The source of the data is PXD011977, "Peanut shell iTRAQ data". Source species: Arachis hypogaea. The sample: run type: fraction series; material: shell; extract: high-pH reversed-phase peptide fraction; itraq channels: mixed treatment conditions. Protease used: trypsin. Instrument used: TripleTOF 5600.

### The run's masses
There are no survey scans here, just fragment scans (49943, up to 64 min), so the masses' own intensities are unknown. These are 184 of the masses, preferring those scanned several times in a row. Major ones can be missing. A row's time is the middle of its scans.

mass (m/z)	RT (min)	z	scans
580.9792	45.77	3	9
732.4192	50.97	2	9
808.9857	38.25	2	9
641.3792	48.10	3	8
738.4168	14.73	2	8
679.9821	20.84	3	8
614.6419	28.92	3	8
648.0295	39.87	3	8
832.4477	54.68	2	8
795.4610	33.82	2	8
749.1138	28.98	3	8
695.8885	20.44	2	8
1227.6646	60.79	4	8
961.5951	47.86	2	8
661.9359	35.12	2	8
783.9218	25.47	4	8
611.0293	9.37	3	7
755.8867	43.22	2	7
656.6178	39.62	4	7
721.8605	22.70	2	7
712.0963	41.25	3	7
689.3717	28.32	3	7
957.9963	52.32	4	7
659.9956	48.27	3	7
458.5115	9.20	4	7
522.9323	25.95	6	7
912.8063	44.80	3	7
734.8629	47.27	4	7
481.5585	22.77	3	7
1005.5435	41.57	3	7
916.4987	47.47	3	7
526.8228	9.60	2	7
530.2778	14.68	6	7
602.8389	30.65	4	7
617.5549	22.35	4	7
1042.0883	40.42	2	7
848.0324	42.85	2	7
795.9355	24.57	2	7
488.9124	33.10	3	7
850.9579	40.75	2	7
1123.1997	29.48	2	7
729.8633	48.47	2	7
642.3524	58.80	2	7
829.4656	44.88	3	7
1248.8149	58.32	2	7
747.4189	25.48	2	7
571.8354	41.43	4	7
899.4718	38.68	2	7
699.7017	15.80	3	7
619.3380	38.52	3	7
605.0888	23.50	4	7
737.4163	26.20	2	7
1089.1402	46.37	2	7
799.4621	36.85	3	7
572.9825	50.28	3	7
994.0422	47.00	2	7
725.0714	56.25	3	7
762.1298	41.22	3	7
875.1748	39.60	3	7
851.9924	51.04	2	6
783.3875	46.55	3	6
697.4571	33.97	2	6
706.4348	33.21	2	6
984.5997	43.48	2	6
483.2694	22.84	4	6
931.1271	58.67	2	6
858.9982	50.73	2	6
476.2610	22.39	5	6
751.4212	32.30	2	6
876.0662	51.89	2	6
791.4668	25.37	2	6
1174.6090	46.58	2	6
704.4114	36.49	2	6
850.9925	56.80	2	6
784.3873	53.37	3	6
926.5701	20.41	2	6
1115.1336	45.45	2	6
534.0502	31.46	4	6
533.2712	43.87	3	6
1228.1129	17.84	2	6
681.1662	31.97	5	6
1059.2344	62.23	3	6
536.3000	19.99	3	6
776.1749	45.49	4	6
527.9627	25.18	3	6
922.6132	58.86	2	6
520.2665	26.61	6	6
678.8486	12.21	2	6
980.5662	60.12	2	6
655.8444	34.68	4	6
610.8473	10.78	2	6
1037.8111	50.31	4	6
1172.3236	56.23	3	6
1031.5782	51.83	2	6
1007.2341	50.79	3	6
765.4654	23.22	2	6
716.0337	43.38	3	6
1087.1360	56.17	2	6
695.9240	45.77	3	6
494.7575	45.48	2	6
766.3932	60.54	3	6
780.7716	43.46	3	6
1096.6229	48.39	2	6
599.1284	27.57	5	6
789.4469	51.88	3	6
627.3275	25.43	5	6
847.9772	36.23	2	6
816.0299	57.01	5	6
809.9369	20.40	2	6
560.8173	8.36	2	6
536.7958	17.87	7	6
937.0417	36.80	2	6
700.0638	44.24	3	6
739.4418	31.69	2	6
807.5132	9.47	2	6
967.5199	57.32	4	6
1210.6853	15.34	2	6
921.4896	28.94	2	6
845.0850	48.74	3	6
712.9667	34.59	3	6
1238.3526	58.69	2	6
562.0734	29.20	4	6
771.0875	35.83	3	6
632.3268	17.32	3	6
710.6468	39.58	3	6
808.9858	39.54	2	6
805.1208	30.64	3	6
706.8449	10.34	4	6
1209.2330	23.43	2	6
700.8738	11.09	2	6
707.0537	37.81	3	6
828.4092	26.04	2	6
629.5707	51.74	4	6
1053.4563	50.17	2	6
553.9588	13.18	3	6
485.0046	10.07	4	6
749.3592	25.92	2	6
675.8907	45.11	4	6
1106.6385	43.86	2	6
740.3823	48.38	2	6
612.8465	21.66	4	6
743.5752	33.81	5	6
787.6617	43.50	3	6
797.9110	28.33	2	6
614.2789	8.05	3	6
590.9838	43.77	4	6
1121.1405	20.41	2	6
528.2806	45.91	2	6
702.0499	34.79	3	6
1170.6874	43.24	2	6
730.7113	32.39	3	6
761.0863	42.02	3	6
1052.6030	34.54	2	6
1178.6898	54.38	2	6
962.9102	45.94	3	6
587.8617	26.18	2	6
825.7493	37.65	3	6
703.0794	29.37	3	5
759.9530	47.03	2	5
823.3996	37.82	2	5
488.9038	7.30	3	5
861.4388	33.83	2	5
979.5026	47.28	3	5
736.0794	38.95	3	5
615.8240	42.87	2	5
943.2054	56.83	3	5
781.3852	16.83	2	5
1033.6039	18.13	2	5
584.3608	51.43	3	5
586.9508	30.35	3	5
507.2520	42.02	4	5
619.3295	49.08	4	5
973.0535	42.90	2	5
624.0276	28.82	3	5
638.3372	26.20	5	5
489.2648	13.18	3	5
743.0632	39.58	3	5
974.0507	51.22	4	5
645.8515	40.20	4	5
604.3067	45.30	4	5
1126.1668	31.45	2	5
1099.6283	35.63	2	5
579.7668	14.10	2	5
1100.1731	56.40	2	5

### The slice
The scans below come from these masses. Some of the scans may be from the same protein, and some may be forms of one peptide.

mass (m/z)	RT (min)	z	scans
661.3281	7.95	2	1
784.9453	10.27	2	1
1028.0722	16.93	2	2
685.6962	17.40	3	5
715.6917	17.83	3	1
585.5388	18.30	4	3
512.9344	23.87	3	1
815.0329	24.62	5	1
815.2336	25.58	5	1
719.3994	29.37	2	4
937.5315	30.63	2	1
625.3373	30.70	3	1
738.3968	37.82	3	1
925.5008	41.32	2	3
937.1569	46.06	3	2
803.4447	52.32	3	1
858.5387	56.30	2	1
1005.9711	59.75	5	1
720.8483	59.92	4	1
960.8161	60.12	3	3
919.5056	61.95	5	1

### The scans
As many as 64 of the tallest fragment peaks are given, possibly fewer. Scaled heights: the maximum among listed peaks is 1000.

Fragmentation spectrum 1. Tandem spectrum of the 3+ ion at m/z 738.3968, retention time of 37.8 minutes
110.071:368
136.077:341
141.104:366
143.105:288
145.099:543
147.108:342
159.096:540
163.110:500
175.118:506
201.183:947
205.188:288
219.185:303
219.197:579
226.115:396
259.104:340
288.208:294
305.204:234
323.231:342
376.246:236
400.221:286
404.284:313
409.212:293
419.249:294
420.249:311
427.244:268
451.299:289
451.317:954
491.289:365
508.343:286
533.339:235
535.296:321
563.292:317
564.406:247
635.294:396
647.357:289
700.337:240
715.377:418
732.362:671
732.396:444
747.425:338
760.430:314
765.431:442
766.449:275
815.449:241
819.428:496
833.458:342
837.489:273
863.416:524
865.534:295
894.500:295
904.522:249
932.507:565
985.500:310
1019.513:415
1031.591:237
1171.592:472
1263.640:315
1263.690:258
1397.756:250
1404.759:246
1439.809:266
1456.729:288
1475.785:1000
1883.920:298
First choice: (+304.21)-AGVN(+0.98)VSVVYGVMPPEAYR
ID confidence: almost certain
Protein: coproporphyrinogen oxidase (Ahy_B07g088937, A0A444YFW7)
Explained peaks: 732.36 [y6] | 863.42 [y7] | 175.12 [y1] | 732.40 [precursor-H2O+++] | 1019.51 [y9] | 833.46 [b6] | 136.08 [imm(Y)] | 409.21 [y3] | 647.36 [b4] | 815.45 [b6-H2O] | 1031.59 [b8] | 376.25 [b1]

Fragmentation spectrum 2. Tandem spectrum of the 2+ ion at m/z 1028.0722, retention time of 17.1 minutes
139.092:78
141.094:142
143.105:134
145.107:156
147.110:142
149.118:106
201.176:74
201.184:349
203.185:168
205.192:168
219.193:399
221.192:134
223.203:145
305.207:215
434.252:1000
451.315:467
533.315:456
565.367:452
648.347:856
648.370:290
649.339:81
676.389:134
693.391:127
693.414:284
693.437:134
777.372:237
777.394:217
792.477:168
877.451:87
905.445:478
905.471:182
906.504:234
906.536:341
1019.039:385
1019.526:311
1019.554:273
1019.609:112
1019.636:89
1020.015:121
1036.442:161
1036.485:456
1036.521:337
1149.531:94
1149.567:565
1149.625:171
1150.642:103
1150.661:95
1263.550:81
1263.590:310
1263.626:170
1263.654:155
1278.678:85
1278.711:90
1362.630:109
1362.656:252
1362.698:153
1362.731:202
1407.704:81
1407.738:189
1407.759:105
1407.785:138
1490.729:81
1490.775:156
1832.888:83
First choice: (+304.21)-EVDEQMINVQNK(+304.21)
ID confidence: more likely than not
Also possible: (+304.21)-EVDEQMLNVQNK(+304.21) - less likely
Protein: Tubulin beta chain (Ahy_B06g079820, A0A444YG88)
Explained peaks, taking the likeliest candidate: 434.25 [b1] | 648.35 [b3] | 1149.57 [b7] | 905.45 [b5] | 451.32 [y1] | 1036.49 [b6] | 533.32 [b2] | 565.37 [y2] | 1019.04 [precursor-H2O++] | 906.54 [y5] | 693.41 [y3] | 1019.55 [precursor-NH3++] | 777.39 [b4] | 1263.63 [b8] | 792.48 [y4] | 1362.70 [b9] | 676.39 [y3-NH3] | 1019.61 [y6] | 1407.76 [y9] | 1150.66 [y7] | 1278.71 [y8] | 877.45 [a5] | 1490.73 [b10]

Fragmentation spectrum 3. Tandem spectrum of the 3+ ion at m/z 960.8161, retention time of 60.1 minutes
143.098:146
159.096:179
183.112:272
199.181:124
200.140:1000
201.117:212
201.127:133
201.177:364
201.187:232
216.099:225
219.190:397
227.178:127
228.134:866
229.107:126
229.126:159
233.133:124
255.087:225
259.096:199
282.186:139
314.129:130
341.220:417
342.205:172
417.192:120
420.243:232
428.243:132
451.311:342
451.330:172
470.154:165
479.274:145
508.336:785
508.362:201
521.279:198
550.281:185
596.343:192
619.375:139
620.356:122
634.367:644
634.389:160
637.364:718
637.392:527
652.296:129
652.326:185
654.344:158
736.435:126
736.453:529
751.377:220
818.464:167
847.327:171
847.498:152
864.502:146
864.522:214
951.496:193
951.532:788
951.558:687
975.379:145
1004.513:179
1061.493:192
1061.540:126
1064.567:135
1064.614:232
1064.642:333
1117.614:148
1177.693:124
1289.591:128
First choice: (+304.21)-DTLPSWLTEEDLDYFVSNFER
ID confidence: highly likely
Protein: soluble epoxide hydrolase (Ahy_A06g027358, A0A445CND5)
Explained peaks: 634.37 [b3] | 420.24 [b1] | 751.38 [y6] | 521.28 [b2] | 1061.49 [y8] | 1004.51 [b6] | 818.46 [b5] | 1117.61 [b7] | 652.30 [y5] | 1289.59 [y10]

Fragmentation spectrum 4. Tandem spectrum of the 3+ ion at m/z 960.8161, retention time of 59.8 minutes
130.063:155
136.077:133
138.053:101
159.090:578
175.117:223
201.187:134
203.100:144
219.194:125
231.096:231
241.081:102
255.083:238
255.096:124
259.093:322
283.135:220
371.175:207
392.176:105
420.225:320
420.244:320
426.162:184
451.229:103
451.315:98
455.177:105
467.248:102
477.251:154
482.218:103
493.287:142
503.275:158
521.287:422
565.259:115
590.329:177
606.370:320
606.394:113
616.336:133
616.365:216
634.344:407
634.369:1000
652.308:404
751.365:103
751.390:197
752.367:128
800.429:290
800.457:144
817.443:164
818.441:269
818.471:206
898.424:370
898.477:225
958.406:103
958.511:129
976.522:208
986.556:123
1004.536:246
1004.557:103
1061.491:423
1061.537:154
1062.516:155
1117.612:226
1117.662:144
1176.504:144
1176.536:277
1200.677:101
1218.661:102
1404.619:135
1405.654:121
Same precursor as scan 3 and at about the same time. Shared peaks include scan 3's b1, b2, b3, b5, b7, y5, y6 and y8.
First choice: (+304.21)-DTLPSWLTEEDLDYFVSNFER
ID confidence: almost certain
Protein: soluble epoxide hydrolase (Ahy_A06g027358, A0A445CND5)
Explained peaks: 634.37 [b3] | 159.09 [imm(W)] | 1061.49 [y8] | 521.29 [b2] | 652.31 [y5] | 898.42 [y7] | 259.09 [internal EE] | 420.24 [b1] | 606.37 [a3] | 1176.54 [y9] | 1004.54 [b6] | 231.10 [internal TE] | 1117.61 [b7] | 175.12 [y1] | 283.14 [y4++] | 616.37 [b3-H2O] | 818.47 [b5] | 426.16 [internal DYF] | 503.28 [b2-H2O] | 800.46 [b5-H2O] | 203.10 [internal TE-CO] | 493.29 [a2] | 1404.62 [y11] | 136.08 [imm(Y)] | 751.37 [y6] | 451.23 [y3] | 241.08 [internal EE-H2O] | 1218.66 [b8] | 1200.68 [b8-H2O]

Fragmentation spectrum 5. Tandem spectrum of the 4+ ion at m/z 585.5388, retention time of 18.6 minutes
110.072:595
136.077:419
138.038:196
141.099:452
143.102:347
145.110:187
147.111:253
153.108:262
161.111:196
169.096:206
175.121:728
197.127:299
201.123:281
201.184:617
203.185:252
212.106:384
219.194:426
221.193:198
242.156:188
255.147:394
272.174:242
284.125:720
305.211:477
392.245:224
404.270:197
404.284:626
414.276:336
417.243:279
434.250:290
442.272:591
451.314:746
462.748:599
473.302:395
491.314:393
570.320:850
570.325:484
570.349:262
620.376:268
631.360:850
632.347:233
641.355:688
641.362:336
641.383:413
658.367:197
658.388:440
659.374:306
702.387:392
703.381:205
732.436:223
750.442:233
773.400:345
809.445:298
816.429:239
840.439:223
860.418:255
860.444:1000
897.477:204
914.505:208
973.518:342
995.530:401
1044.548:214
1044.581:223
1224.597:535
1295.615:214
First choice: (+304.21)-HQAPADANDAALSDLQLER
ID confidence: about even
Also possible: (+304.21)-HQAPADANDAAISDLQLER - about even
Protein: Tubulin beta chain (Ahy_B06g079820, A0A444YG88)
Explained peaks, taking the likeliest candidate: 860.44 [y7] | 175.12 [y1] | 284.13 [internal PAD] | 462.75 [b6++] | 110.07 [imm(H)] | 442.27 [b1] | 1224.60 [b9] | 570.33 [b2] | 305.21 [whole tag] | 658.39 [y5] | 995.53 [b7] | 773.40 [y6] | 973.52 [y8] | 641.36 [b3] | 414.28 [a1] | 809.45 [b5] | 417.24 [y3] | 1044.58 [y9] | 1295.62 [b10]

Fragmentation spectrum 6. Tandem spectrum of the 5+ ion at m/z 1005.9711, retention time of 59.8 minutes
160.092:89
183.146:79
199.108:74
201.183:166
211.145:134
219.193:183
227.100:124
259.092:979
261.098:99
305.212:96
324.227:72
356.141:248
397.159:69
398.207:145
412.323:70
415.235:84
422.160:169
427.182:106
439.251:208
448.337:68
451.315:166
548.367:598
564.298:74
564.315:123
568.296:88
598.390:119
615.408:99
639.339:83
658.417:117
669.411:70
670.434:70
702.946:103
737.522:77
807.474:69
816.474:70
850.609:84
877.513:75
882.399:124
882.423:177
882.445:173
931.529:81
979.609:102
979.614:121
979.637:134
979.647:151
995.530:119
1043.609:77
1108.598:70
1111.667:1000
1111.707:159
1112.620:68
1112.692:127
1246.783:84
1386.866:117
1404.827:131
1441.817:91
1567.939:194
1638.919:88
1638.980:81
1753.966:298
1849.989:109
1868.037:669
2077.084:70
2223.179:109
First choice: (+304.21)-K(+304.21)IEPGLSAYADNPEEAAESLIPLLDEAQDIIPPQLQPK(+304.21)
ID confidence: highly likely
Protein: Apyrase (Ahy_B06g084339, A0A444YRM9)
Explained peaks: 1111.67 [y7] | 1868.04 [b12] | 548.37 [y2] | 1753.97 [b11] | 1567.94 [b9] | 451.32 [y1] | 979.64 [b3] | 564.32 [internal PPQLQ] | 1386.87 [b8-H2O] | 658.42 [b7-H2O++] | 2223.18 [b15] | 427.18 [internal PEEA] | 702.95 [b8++] | 305.21 [whole tag] | 568.30 [internal PLLDE] | 850.61 [b2] | 1246.78 [b6] | 639.34 [internal PLLDEA] | 1638.98 [b10] | 737.52 [b1] | 877.51 [b11++] | 324.23 [internal LIP] | 2077.08 [b14-NH3]

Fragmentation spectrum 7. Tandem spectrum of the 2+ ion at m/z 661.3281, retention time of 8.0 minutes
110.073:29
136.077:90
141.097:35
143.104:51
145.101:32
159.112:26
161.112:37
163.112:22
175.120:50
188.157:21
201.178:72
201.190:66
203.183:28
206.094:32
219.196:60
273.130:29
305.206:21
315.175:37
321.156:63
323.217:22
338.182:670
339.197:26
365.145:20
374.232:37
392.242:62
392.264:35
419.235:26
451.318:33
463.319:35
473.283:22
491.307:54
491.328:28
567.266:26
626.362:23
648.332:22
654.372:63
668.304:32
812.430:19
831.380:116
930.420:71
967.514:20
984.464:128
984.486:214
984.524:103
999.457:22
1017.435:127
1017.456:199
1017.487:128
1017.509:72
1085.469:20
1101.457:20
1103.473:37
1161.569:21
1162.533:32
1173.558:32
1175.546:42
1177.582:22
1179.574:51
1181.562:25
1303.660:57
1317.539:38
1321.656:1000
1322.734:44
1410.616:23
First choice: (+304.21)-SVYTGGDYR
ID confidence: almost certain
Protein: Complex III subunit II (Ahy_A03g014535, A0A445DY18)
Explained peaks: 1321.66 [precursor] | 338.18 [y2] | 984.49 [b7] | 136.08 [imm(Y)] | 930.42 [y8] | 321.16 [y2-NH3] | 654.37 [b3] | 392.24 [b1] | 491.31 [b2] | 175.12 [y1] | 463.32 [a2] | 668.30 [y6] | 812.43 [b5]

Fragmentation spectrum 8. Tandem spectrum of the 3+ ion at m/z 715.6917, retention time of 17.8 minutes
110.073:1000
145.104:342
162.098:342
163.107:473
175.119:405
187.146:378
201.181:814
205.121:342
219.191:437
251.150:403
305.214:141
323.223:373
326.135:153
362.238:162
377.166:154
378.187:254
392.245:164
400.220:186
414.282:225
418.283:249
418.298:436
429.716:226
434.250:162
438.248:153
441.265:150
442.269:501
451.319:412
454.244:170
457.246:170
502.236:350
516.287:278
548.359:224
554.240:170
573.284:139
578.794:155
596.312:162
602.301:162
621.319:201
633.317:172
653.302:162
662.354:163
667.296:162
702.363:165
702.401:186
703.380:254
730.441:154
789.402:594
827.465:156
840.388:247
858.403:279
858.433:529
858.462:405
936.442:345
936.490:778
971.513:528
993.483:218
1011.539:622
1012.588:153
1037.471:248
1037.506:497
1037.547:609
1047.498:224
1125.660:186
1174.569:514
First choice: (+304.21)-HETADIHTFSWGVANR
ID confidence: almost certain
Protein: Glutamine synthetase (Ahy_A05g022752, A0A445D1F4)
Explained peaks: 110.07 [imm(H)] | 789.40 [y7] | 858.43 [b5] | 971.51 [b6] | 1174.57 [y10] | 442.27 [b1] | 1037.51 [y9] | 175.12 [y1] | 516.29 [y5] | 429.72 [b5++] | 414.28 [a1] | 702.36 [y6] | 596.31 [b8-H2O++] | 578.79 [y10-H2O++] | 305.21 [whole tag]

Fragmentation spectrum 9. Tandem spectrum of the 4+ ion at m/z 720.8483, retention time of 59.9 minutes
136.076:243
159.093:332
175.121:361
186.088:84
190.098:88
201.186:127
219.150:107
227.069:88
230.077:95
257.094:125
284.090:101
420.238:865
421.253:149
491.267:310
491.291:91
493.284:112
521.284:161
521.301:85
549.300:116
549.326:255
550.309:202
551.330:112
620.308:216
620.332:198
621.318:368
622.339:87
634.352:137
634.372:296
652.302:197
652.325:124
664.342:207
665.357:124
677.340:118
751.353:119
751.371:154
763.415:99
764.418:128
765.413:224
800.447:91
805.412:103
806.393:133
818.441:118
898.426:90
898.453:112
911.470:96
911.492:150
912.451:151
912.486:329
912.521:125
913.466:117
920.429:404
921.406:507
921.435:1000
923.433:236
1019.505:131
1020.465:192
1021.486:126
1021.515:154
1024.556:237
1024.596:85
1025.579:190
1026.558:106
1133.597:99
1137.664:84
Same neutral mass as scan 3, at another charge and at about the same time. Shared peaks include scan 3's b1, b2, b3, y5 and y6.
First choice: (+304.21)-DTLPSWLTEEDLDYFVSNFER
ID confidence: highly likely
Protein: soluble epoxide hydrolase (Ahy_A06g027358, A0A445CND5)
Explained peaks: 420.24 [b1] | 175.12 [y1] | 159.09 [imm(W)] | 634.37 [b3] | 136.08 [imm(Y)] | 652.30 [y5] | 521.28 [b2] | 751.37 [y6] | 818.44 [b5] | 493.28 [a2] | 898.45 [y7] | 800.45 [b5-H2O]

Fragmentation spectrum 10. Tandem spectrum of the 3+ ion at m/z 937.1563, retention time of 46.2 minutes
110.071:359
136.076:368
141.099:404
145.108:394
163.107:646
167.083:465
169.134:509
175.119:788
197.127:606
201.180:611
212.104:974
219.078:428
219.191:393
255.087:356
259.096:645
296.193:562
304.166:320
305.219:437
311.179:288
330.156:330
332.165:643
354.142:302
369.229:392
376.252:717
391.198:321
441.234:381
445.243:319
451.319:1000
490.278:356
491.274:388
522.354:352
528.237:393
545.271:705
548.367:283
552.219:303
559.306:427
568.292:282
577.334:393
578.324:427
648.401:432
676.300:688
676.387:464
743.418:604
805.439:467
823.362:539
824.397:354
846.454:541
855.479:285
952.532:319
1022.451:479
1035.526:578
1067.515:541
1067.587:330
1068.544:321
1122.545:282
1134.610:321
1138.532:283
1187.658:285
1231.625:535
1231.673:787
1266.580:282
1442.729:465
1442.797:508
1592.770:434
First choice: (+304.21)-ANSVEFDAQTPNPVVIFMPEGSR
ID confidence: almost certain
Protein: CTP synthase (DS421_19g647470, A0A6B9V694)
Explained peaks: 175.12 [y1] | 1231.67 [y11] | 376.25 [b1] | 545.27 [y5] | 676.30 [y6] | 1035.53 [y9] | 1067.52 [b7] | 823.36 [y7] | 805.44 [b5] | 1442.73 [y13] | 676.39 [b4] | 648.40 [a4] | 559.31 [b3-H2O] | 528.24 [y5-NH3] | 577.33 [b3] | 1134.61 [y10]

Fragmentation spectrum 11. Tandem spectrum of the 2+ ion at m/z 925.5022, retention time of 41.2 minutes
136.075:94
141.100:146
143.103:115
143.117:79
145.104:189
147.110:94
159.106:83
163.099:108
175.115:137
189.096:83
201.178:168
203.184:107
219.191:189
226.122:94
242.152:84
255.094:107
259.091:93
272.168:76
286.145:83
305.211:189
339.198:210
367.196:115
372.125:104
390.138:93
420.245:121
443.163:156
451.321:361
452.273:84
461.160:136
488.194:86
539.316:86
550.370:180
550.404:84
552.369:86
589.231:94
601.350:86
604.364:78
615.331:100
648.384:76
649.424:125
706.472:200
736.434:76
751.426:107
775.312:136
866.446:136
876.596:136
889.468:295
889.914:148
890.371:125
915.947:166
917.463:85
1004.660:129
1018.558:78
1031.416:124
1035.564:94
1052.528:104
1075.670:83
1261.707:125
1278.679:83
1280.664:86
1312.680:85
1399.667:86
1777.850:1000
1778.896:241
First choice: (+42.01)-MDTAQWAQGIGVVK(+304.21)
ID confidence: almost certain
Protein: Dof zinc finger protein (Ahy_A08g037976, A0A445BS98)
Explained peaks: 451.32 [y1] | 706.47 [y4] | 443.16 [b4-H2O] | 876.60 [y6] | 775.31 [b6] | 1004.66 [y7] | 1031.42 [b9] | 372.13 [b3-H2O] | 589.23 [b5] | 390.14 [b3] | 1399.67 [b13] | 1075.67 [y8]

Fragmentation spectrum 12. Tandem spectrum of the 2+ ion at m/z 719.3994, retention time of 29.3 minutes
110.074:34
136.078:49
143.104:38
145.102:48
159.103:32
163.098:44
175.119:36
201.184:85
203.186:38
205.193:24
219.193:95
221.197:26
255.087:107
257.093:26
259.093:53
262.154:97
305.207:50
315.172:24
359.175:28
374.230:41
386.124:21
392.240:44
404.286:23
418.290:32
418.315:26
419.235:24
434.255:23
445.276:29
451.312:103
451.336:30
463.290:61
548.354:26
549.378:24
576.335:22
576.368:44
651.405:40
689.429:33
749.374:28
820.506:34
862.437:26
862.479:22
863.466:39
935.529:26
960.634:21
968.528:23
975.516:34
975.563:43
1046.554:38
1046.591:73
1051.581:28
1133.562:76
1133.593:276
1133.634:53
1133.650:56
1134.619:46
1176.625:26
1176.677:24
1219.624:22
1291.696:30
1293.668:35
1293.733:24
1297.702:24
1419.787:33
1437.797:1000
First choice: (+304.21)-SAILMNLESR
ID confidence: highly likely
Protein: Complex III subunit II (Ahy_A03g014535, A0A445DY18)
Explained peaks: 262.15 [y2] | 463.29 [b2] | 392.24 [b1] | 576.37 [b3] | 1046.55 [y9] | 175.12 [y1] | 820.51 [b5] | 975.52 [y8] | 445.28 [b2-H2O] | 749.37 [y6] | 862.44 [y7] | 1176.68 [b8]

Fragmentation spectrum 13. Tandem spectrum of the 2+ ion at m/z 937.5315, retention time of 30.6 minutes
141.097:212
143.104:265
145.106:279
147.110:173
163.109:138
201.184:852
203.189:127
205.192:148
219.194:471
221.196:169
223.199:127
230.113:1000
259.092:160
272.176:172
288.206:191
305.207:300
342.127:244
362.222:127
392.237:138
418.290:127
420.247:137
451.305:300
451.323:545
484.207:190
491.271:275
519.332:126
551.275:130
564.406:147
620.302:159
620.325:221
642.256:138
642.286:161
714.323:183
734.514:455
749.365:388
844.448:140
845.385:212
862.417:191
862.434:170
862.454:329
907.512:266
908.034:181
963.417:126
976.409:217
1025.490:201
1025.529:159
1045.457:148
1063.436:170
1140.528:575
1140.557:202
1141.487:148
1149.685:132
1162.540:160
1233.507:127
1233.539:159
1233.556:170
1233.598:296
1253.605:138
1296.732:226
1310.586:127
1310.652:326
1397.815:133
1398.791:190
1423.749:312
First choice: (+304.21)-GEEELYDLGLK(+304.21)
ID confidence: almost certain
Protein: Multiple inositol polyphosphate phosphatase 1 (Ahy_A10g047693, A0A445B383)
Explained peaks: 1140.53 [b7] | 451.32 [y1] | 734.51 [y4] | 749.37 [b4] | 862.45 [b5] | 1310.65 [b9] | 1423.75 [b10] | 491.27 [b2] | 620.33 [b3] | 1025.53 [b6] | 564.41 [y2] | 844.45 [b5-H2O]

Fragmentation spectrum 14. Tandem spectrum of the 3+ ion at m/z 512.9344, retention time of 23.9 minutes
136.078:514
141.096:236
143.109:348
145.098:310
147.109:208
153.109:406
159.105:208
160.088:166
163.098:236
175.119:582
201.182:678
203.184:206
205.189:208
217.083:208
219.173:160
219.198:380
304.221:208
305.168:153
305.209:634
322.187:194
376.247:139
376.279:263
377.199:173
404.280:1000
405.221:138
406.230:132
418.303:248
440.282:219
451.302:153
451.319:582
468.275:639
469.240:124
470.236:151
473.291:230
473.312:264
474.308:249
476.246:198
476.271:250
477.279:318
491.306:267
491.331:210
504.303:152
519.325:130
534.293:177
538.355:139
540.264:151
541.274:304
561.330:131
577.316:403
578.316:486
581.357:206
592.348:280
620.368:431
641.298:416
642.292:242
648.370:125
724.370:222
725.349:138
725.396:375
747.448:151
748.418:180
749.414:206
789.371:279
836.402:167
First choice: (+304.21)-VSEQFTAM(+15.99)FR picked at isotope +1
ID confidence: almost certain
Protein: Tubulin beta chain (Ahy_B06g079820, A0A444YG88)
Explained peaks: 404.28 [b1] | 305.21 [whole tag] | 175.12 [y1] | 641.30 [y5] | 491.31 [b2] | 322.19 [y2] | 748.42 [b4] | 540.26 [y4] | 405.22 [y3-CH4SO]

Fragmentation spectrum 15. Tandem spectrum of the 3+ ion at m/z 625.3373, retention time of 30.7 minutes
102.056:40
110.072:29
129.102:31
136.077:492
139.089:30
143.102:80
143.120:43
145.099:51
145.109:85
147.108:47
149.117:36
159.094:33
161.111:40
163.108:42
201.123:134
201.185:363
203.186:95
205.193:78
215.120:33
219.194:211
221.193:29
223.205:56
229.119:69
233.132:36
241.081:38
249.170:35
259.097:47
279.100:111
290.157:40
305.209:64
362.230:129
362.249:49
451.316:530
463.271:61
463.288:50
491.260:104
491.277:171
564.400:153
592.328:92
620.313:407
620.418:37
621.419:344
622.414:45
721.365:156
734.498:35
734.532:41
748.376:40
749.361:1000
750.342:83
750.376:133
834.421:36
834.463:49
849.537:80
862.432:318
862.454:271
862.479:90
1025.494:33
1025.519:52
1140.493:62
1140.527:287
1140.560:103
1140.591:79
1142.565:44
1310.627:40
Same neutral mass as scan 13, in a different charge state and at about the same time. Recurring here: that scan's b4, b5, b6, b7, b9, y1, y2 and y4.
First choice: (+304.21)-GEEELYDLGLK(+304.21)
ID confidence: almost certain
Protein: Multiple inositol polyphosphate phosphatase 1 (Ahy_A10g047693, A0A445B383)
Explained peaks: 749.36 [b4] | 451.32 [y1] | 136.08 [imm(Y)] | 620.31 [b3] | 621.42 [y3] | 1140.53 [b7] | 862.45 [b5] | 491.28 [b2] | 721.37 [a4] | 564.40 [y2] | 201.12 [internal DL-CO] | 362.23 [b1] | 592.33 [a3] | 849.54 [y5] | 229.12 [internal DL] | 305.21 [whole tag] | 1025.52 [b6] | 463.29 [a2] | 102.06 [imm(E)] | 1310.63 [b9] | 734.50 [y4]

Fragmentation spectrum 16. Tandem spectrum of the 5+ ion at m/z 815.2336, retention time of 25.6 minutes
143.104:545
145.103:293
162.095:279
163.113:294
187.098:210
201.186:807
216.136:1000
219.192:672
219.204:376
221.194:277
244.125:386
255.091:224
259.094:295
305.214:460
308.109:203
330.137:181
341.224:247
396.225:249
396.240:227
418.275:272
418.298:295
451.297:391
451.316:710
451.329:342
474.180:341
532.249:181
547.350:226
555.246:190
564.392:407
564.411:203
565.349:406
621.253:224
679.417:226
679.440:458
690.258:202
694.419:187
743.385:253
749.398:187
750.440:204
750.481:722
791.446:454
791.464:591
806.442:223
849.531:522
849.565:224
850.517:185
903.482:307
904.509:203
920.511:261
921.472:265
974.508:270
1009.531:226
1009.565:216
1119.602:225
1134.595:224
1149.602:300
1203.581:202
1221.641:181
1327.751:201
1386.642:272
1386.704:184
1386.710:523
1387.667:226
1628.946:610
First choice: (+304.21)-LSEN(+0.98)ATAAASIEVENK(+304.21)PSETSAIASAEPENK(+304.21)
ID confidence: highly likely
Protein: HMA domain-containing protein (Ahy_B02g059710, A0A445AH09)
Explained peaks: 451.32 [y1] | 791.46 [y4] | 305.21 [whole tag] | 903.48 [b6-H2O] | 1149.60 [y8] | 418.30 [b1] | 974.51 [b7-H2O] | 921.47 [b6] | 920.51 [y5] | 396.23 [y4++] | 547.35 [y2-H2O] | 1119.60 [b16++] | 1134.60 [b9] | 749.40 [b4] | 1221.64 [b10]

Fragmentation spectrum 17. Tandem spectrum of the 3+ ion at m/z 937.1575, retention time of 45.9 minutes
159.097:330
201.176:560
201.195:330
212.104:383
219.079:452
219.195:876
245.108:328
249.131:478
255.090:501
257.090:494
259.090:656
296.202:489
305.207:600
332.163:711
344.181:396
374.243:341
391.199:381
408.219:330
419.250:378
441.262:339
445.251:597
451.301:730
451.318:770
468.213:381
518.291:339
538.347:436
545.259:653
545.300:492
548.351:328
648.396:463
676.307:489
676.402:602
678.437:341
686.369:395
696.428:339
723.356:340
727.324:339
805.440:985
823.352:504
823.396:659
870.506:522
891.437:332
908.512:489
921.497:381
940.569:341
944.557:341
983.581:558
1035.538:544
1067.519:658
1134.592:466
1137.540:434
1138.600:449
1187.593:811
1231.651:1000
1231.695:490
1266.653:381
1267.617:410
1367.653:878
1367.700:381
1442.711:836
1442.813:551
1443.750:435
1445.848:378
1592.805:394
Same precursor as scan 10 and at about the same time. Shared peaks include scan 10's b4, b5, b7, y5, y6, y9, y10 and y11.
First choice: (+304.21)-ANSVEFDAQTPNPVVIFMPEGSR
ID confidence: highly likely
Protein: CTP synthase (DS421_19g647470, A0A6B9V694)
Explained peaks: 1231.65 [y11] | 805.44 [b5] | 1367.65 [b10] | 1067.52 [b7] | 545.26 [y5] | 676.40 [b4] | 1035.54 [y9] | 676.31 [y6] | 1134.59 [y10] | 648.40 [a4]

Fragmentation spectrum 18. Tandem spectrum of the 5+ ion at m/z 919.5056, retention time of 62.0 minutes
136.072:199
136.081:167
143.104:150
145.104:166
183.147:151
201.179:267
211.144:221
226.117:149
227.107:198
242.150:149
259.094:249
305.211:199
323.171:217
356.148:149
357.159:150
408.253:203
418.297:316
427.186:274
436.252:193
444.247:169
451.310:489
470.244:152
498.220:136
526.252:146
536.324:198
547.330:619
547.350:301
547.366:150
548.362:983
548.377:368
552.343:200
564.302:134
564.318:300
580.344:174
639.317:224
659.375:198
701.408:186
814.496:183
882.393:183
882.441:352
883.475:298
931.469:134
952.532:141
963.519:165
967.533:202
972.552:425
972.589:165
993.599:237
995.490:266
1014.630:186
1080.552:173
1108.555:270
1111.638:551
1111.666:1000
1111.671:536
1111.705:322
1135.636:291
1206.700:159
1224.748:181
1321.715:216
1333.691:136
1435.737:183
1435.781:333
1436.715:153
Against scan 6, the neutral mass is about 432.33 Da lighter. The peaks in common include that scan's y1, y2 and y7. Shifted by that mass: scan 6's b9 to 1135.64 (b8 here), b12 to 1435.74 (b11 here).
First choice: (+304.21)-IEPGLSAYADNPEEAAESLIPLLDEAQDIIPPQLQPK(+304.21)
ID confidence: highly likely
Protein: Apyrase (Ahy_B06g084339, A0A444YRM9)
Explained peaks: 547.33 [b2] | 1111.67 [y7] | 451.31 [y1] | 972.55 [b7] | 548.38 [y2] | 418.30 [b1] | 1135.64 [b8] | 323.17 [internal PPQ] | 1321.72 [b10] | 305.21 [whole tag] | 436.25 [internal IPPQ] | 701.41 [b4] | 1014.63 [y6] | 814.50 [b5] | 1435.74 [b11] | 1224.75 [y8] | 498.22 [internal PEEAA]

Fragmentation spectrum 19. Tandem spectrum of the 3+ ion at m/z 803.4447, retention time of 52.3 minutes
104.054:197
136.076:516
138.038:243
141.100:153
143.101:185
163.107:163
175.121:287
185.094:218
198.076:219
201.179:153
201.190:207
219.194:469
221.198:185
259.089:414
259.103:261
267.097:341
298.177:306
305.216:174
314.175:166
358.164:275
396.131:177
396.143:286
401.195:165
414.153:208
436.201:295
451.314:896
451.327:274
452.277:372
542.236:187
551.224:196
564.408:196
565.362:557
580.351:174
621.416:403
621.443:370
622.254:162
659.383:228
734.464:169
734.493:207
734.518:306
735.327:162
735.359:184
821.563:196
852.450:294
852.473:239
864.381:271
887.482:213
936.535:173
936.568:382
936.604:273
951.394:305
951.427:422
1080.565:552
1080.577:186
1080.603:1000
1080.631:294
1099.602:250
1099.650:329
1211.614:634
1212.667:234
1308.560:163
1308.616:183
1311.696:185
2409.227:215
First choice: (+304.21)-FITGELDMVYNSLGLK(+304.21)
ID confidence: almost certain
Protein: soluble epoxide hydrolase (Ahy_A06g027358, A0A445CND5)
Explained peaks: 451.31 [y1] | 1211.61 [b8] | 565.36 [b2] | 136.08 [imm(Y)] | 621.42 [y3] | 452.28 [b1] | 1080.63 [y7-H2O] | 852.47 [b5] | 734.49 [y4] | 104.05 [imm(M)] | 564.41 [y2] | 1080.58 [b7] | 1311.70 [y9-NH3]

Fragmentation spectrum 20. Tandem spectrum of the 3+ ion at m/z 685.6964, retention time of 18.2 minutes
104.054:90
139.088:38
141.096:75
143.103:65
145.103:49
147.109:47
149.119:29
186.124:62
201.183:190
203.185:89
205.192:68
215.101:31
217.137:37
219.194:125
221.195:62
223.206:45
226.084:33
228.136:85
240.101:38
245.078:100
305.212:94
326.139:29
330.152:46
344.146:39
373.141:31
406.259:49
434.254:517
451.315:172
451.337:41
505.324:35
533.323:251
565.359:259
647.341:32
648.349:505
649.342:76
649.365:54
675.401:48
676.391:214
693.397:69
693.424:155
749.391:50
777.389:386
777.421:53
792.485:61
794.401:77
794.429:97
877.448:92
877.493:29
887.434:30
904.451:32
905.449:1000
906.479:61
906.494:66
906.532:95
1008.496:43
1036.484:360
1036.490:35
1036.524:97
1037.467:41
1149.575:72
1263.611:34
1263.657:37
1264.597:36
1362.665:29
First choice: (+304.21)-EVDEQMINVQNK(+304.21)
ID confidence: more likely than not
Also possible: (+304.21)-EVDEQMLNVQNK(+304.21) - less likely
Protein: Tubulin beta chain (Ahy_B06g079820, A0A444YG88)
Explained peaks, taking the likeliest candidate: 905.45 [b5] | 434.25 [b1] | 648.35 [b3] | 777.39 [b4] | 565.36 [y2] | 533.32 [b2] | 676.39 [y3-NH3] | 451.32 [y1] | 693.42 [y3] | 245.08 [internal DE] | 906.53 [y5] | 305.21 [whole tag] | 877.45 [a5] | 104.05 [imm(M)] | 228.14 [internal IN] | 1149.58 [b7] | 792.49 [y4] | 749.39 [a4] | 406.26 [a1] | 1008.50 [a6] | 344.15 [internal VDE] | 1036.49 [b6] | 505.32 [a2] | 1263.61 [b8] | 215.10 [internal VD] | 887.43 [b5-H2O]

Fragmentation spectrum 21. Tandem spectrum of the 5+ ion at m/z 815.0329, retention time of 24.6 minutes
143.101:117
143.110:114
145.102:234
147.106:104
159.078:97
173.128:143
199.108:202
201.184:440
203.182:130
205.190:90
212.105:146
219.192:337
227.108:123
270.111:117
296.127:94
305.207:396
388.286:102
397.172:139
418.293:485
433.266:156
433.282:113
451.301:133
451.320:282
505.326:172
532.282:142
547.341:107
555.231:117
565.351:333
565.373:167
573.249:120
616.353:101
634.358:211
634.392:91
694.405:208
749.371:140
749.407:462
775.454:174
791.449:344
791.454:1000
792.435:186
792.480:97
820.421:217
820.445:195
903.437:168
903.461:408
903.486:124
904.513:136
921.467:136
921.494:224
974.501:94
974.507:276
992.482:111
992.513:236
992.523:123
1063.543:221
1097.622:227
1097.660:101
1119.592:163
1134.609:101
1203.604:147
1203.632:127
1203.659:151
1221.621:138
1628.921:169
Against scan 16, this peptide measures about 1.00 Da lighter. The peaks in common include scan 16's b1, y1 and y4.
First choice: (+304.21)-LSENATAAASIEVENK(+304.21)PSETSAIASAEPENK(+304.21)
ID confidence: about even
Protein: HMA domain-containing protein (Ahy_B02g059710, A0A445AH09), if the peptide is right
Explained peaks: 791.45 [y4] | 418.29 [b1] | 903.46 [b6-NH3] | 565.35 [y2] | 451.32 [y1] | 974.51 [b7-NH3] | 694.41 [y3] | 775.45 [internal VENK(+304.21)] | 505.33 [b2] | 1203.60 [b10-NH3] | 573.25 [internal PSETSA] | 616.35 [b3-H2O]

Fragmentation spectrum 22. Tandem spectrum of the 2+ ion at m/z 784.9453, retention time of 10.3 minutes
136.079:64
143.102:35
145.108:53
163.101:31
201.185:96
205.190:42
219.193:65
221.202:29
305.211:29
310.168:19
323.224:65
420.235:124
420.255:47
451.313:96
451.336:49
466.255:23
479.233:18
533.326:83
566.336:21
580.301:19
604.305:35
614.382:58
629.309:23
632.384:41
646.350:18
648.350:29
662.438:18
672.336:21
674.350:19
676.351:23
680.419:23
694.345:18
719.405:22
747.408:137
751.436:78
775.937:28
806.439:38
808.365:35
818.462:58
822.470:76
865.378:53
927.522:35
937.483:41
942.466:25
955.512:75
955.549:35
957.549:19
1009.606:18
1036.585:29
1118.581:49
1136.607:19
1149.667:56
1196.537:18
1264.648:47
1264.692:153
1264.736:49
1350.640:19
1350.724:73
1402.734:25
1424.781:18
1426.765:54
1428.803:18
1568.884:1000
First choice: (+304.21)-DIVDAHYK(+304.21)
ID confidence: almost certain
Protein: Glutamine synthetase (Ahy_A05g022752, A0A445D1F4)
Explained peaks: 1568.88 [precursor] | 747.41 [b4] | 420.24 [b1] | 451.31 [y1] | 533.33 [b2] | 751.44 [y3] | 822.47 [y4] | 955.51 [b6] | 136.08 [imm(Y)] | 614.38 [y2] | 818.46 [b5] | 1149.67 [y7] | 1118.58 [b7] | 632.38 [b3] | 927.52 [a6] | 305.21 [whole tag] | 1036.59 [y6] | 775.94 [precursor-H2O++] | 566.34 [y7-H2O++]

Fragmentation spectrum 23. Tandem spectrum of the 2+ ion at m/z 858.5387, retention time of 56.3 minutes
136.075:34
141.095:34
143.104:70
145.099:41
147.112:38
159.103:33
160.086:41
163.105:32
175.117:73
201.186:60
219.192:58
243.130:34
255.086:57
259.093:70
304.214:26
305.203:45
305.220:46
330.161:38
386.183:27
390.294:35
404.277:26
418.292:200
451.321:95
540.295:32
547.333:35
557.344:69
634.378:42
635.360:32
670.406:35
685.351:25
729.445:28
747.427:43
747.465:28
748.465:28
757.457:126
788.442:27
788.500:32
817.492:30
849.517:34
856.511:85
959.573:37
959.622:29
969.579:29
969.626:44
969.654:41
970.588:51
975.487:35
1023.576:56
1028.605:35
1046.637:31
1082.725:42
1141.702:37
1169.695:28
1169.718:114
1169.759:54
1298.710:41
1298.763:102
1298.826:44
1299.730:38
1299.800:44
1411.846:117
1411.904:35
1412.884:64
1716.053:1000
First choice: (+304.21)-IESILVSLPLTAR
ID confidence: almost certain
Protein: coproporphyrinogen oxidase (Ahy_B07g088937, A0A444YFW7)
Explained peaks: 1716.05 [precursor] | 418.29 [b1] | 757.46 [y7] | 1169.72 [y11] | 1298.76 [y12] | 856.51 [y8] | 175.12 [y1] | 557.34 [y5] | 969.63 [y9] | 634.38 [b3] | 1141.70 [b8-H2O] | 390.29 [a1] | 547.33 [b2] | 849.52 [precursor-H2O++] | 1046.64 [b7] | 959.62 [b6] | 729.45 [b4-H2O] | 747.47 [b4]

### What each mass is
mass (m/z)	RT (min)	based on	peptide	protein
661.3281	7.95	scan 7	(+304.21)-SVYTGGDYR	Complex III subunit II (A0A445DY18)
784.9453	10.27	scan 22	(+304.21)-DIVDAHYK(+304.21)	Glutamine synthetase (A0A445D1F4)
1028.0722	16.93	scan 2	(+304.21)-EVDEQMINVQNK(+304.21) (I or L uncertain)	Tubulin beta chain (A0A444YG88)
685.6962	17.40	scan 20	(+304.21)-EVDEQMINVQNK(+304.21) (I or L uncertain)	Tubulin beta chain (A0A444YG88)
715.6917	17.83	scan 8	(+304.21)-HETADIHTFSWGVANR	Glutamine synthetase (A0A445D1F4)
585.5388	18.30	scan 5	(+304.21)-HQAPADANDAALSDLQLER (I or L uncertain)	Tubulin beta chain (A0A444YG88)
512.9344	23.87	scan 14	(+304.21)-VSEQFTAM(+15.99)FR picked at isotope +1	Tubulin beta chain (A0A444YG88)
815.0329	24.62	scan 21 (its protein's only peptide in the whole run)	(+304.21)-LSENATAAASIEVENK(+304.21)PSETSAIASAEPENK(+304.21) (uncertain)	HMA domain-containing protein (A0A445AH09), if the peptide is right (rests on one peptide)
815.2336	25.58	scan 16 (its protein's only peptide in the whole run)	(+304.21)-LSEN(+0.98)ATAAASIEVENK(+304.21)PSETSAIASAEPENK(+304.21)	HMA domain-containing protein (A0A445AH09) (rests on one peptide)
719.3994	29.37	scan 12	(+304.21)-SAILMNLESR	Complex III subunit II (A0A445DY18)
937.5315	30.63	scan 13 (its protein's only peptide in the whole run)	(+304.21)-GEEELYDLGLK(+304.21)	Multiple inositol polyphosphate phosphatase 1 (A0A445B383) (rests on one peptide)
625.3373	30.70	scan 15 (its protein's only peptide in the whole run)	(+304.21)-GEEELYDLGLK(+304.21)	Multiple inositol polyphosphate phosphatase 1 (A0A445B383) (rests on one peptide)
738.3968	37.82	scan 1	(+304.21)-AGVN(+0.98)VSVVYGVMPPEAYR	coproporphyrinogen oxidase (A0A444YFW7)
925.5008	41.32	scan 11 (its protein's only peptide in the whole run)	(+42.01)-MDTAQWAQGIGVVK(+304.21)	Dof zinc finger protein (A0A445BS98) (rests on one peptide)
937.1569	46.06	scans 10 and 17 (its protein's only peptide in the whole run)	(+304.21)-ANSVEFDAQTPNPVVIFMPEGSR	CTP synthase (A0A6B9V694) (rests on one peptide)
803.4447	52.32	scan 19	(+304.21)-FITGELDMVYNSLGLK(+304.21)	soluble epoxide hydrolase (A0A445CND5)
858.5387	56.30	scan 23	(+304.21)-IESILVSLPLTAR	coproporphyrinogen oxidase (A0A444YFW7)
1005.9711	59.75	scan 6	(+304.21)-K(+304.21)IEPGLSAYADNPEEAAESLIPLLDEAQDIIPPQLQPK(+304.21)	Apyrase (A0A444YRM9)
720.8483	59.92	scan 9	(+304.21)-DTLPSWLTEEDLDYFVSNFER	soluble epoxide hydrolase (A0A445CND5)
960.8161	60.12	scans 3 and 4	(+304.21)-DTLPSWLTEEDLDYFVSNFER	soluble epoxide hydrolase (A0A445CND5)
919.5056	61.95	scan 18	(+304.21)-IEPGLSAYADNPEEAAESLIPLLDEAQDIIPPQLQPK(+304.21)	Apyrase (A0A444YRM9)

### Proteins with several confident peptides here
- Scans 1 and 23: 2 peptides of coproporphyrinogen oxidase (Ahy_B07g088937, A0A444YFW7). These scans cover residues 141-158 and 354-366 of its 393 residues.
- Scans 2, 5, 14 and 20: 3 peptides of Tubulin beta chain (Ahy_B06g079820, A0A444YG88). These scans cover residues 36-54, 333-344 and 389-398 of its 457 residues.
- Scans 3, 4, 9 and 19: 2 peptides of soluble epoxide hydrolase (Ahy_A06g027358, A0A445CND5). These scans cover residues 200-220 and 254-269 of its 321 residues.
- Scans 6 and 18: 2 peptides of Apyrase (Ahy_B06g084339, A0A444YRM9). These scans cover residues 96-133 of its 471 residues.
- Scans 7 and 12: 2 peptides of Complex III subunit II (Ahy_A03g014535, A0A445DY18). These scans cover residues 294-302 and 435-444 of its 515 residues.
- Scans 8 and 22: 2 peptides of Glutamine synthetase (Ahy_A05g022752, A0A445D1F4). These scans cover residues 171-178 and 297-312 of its 357 residues.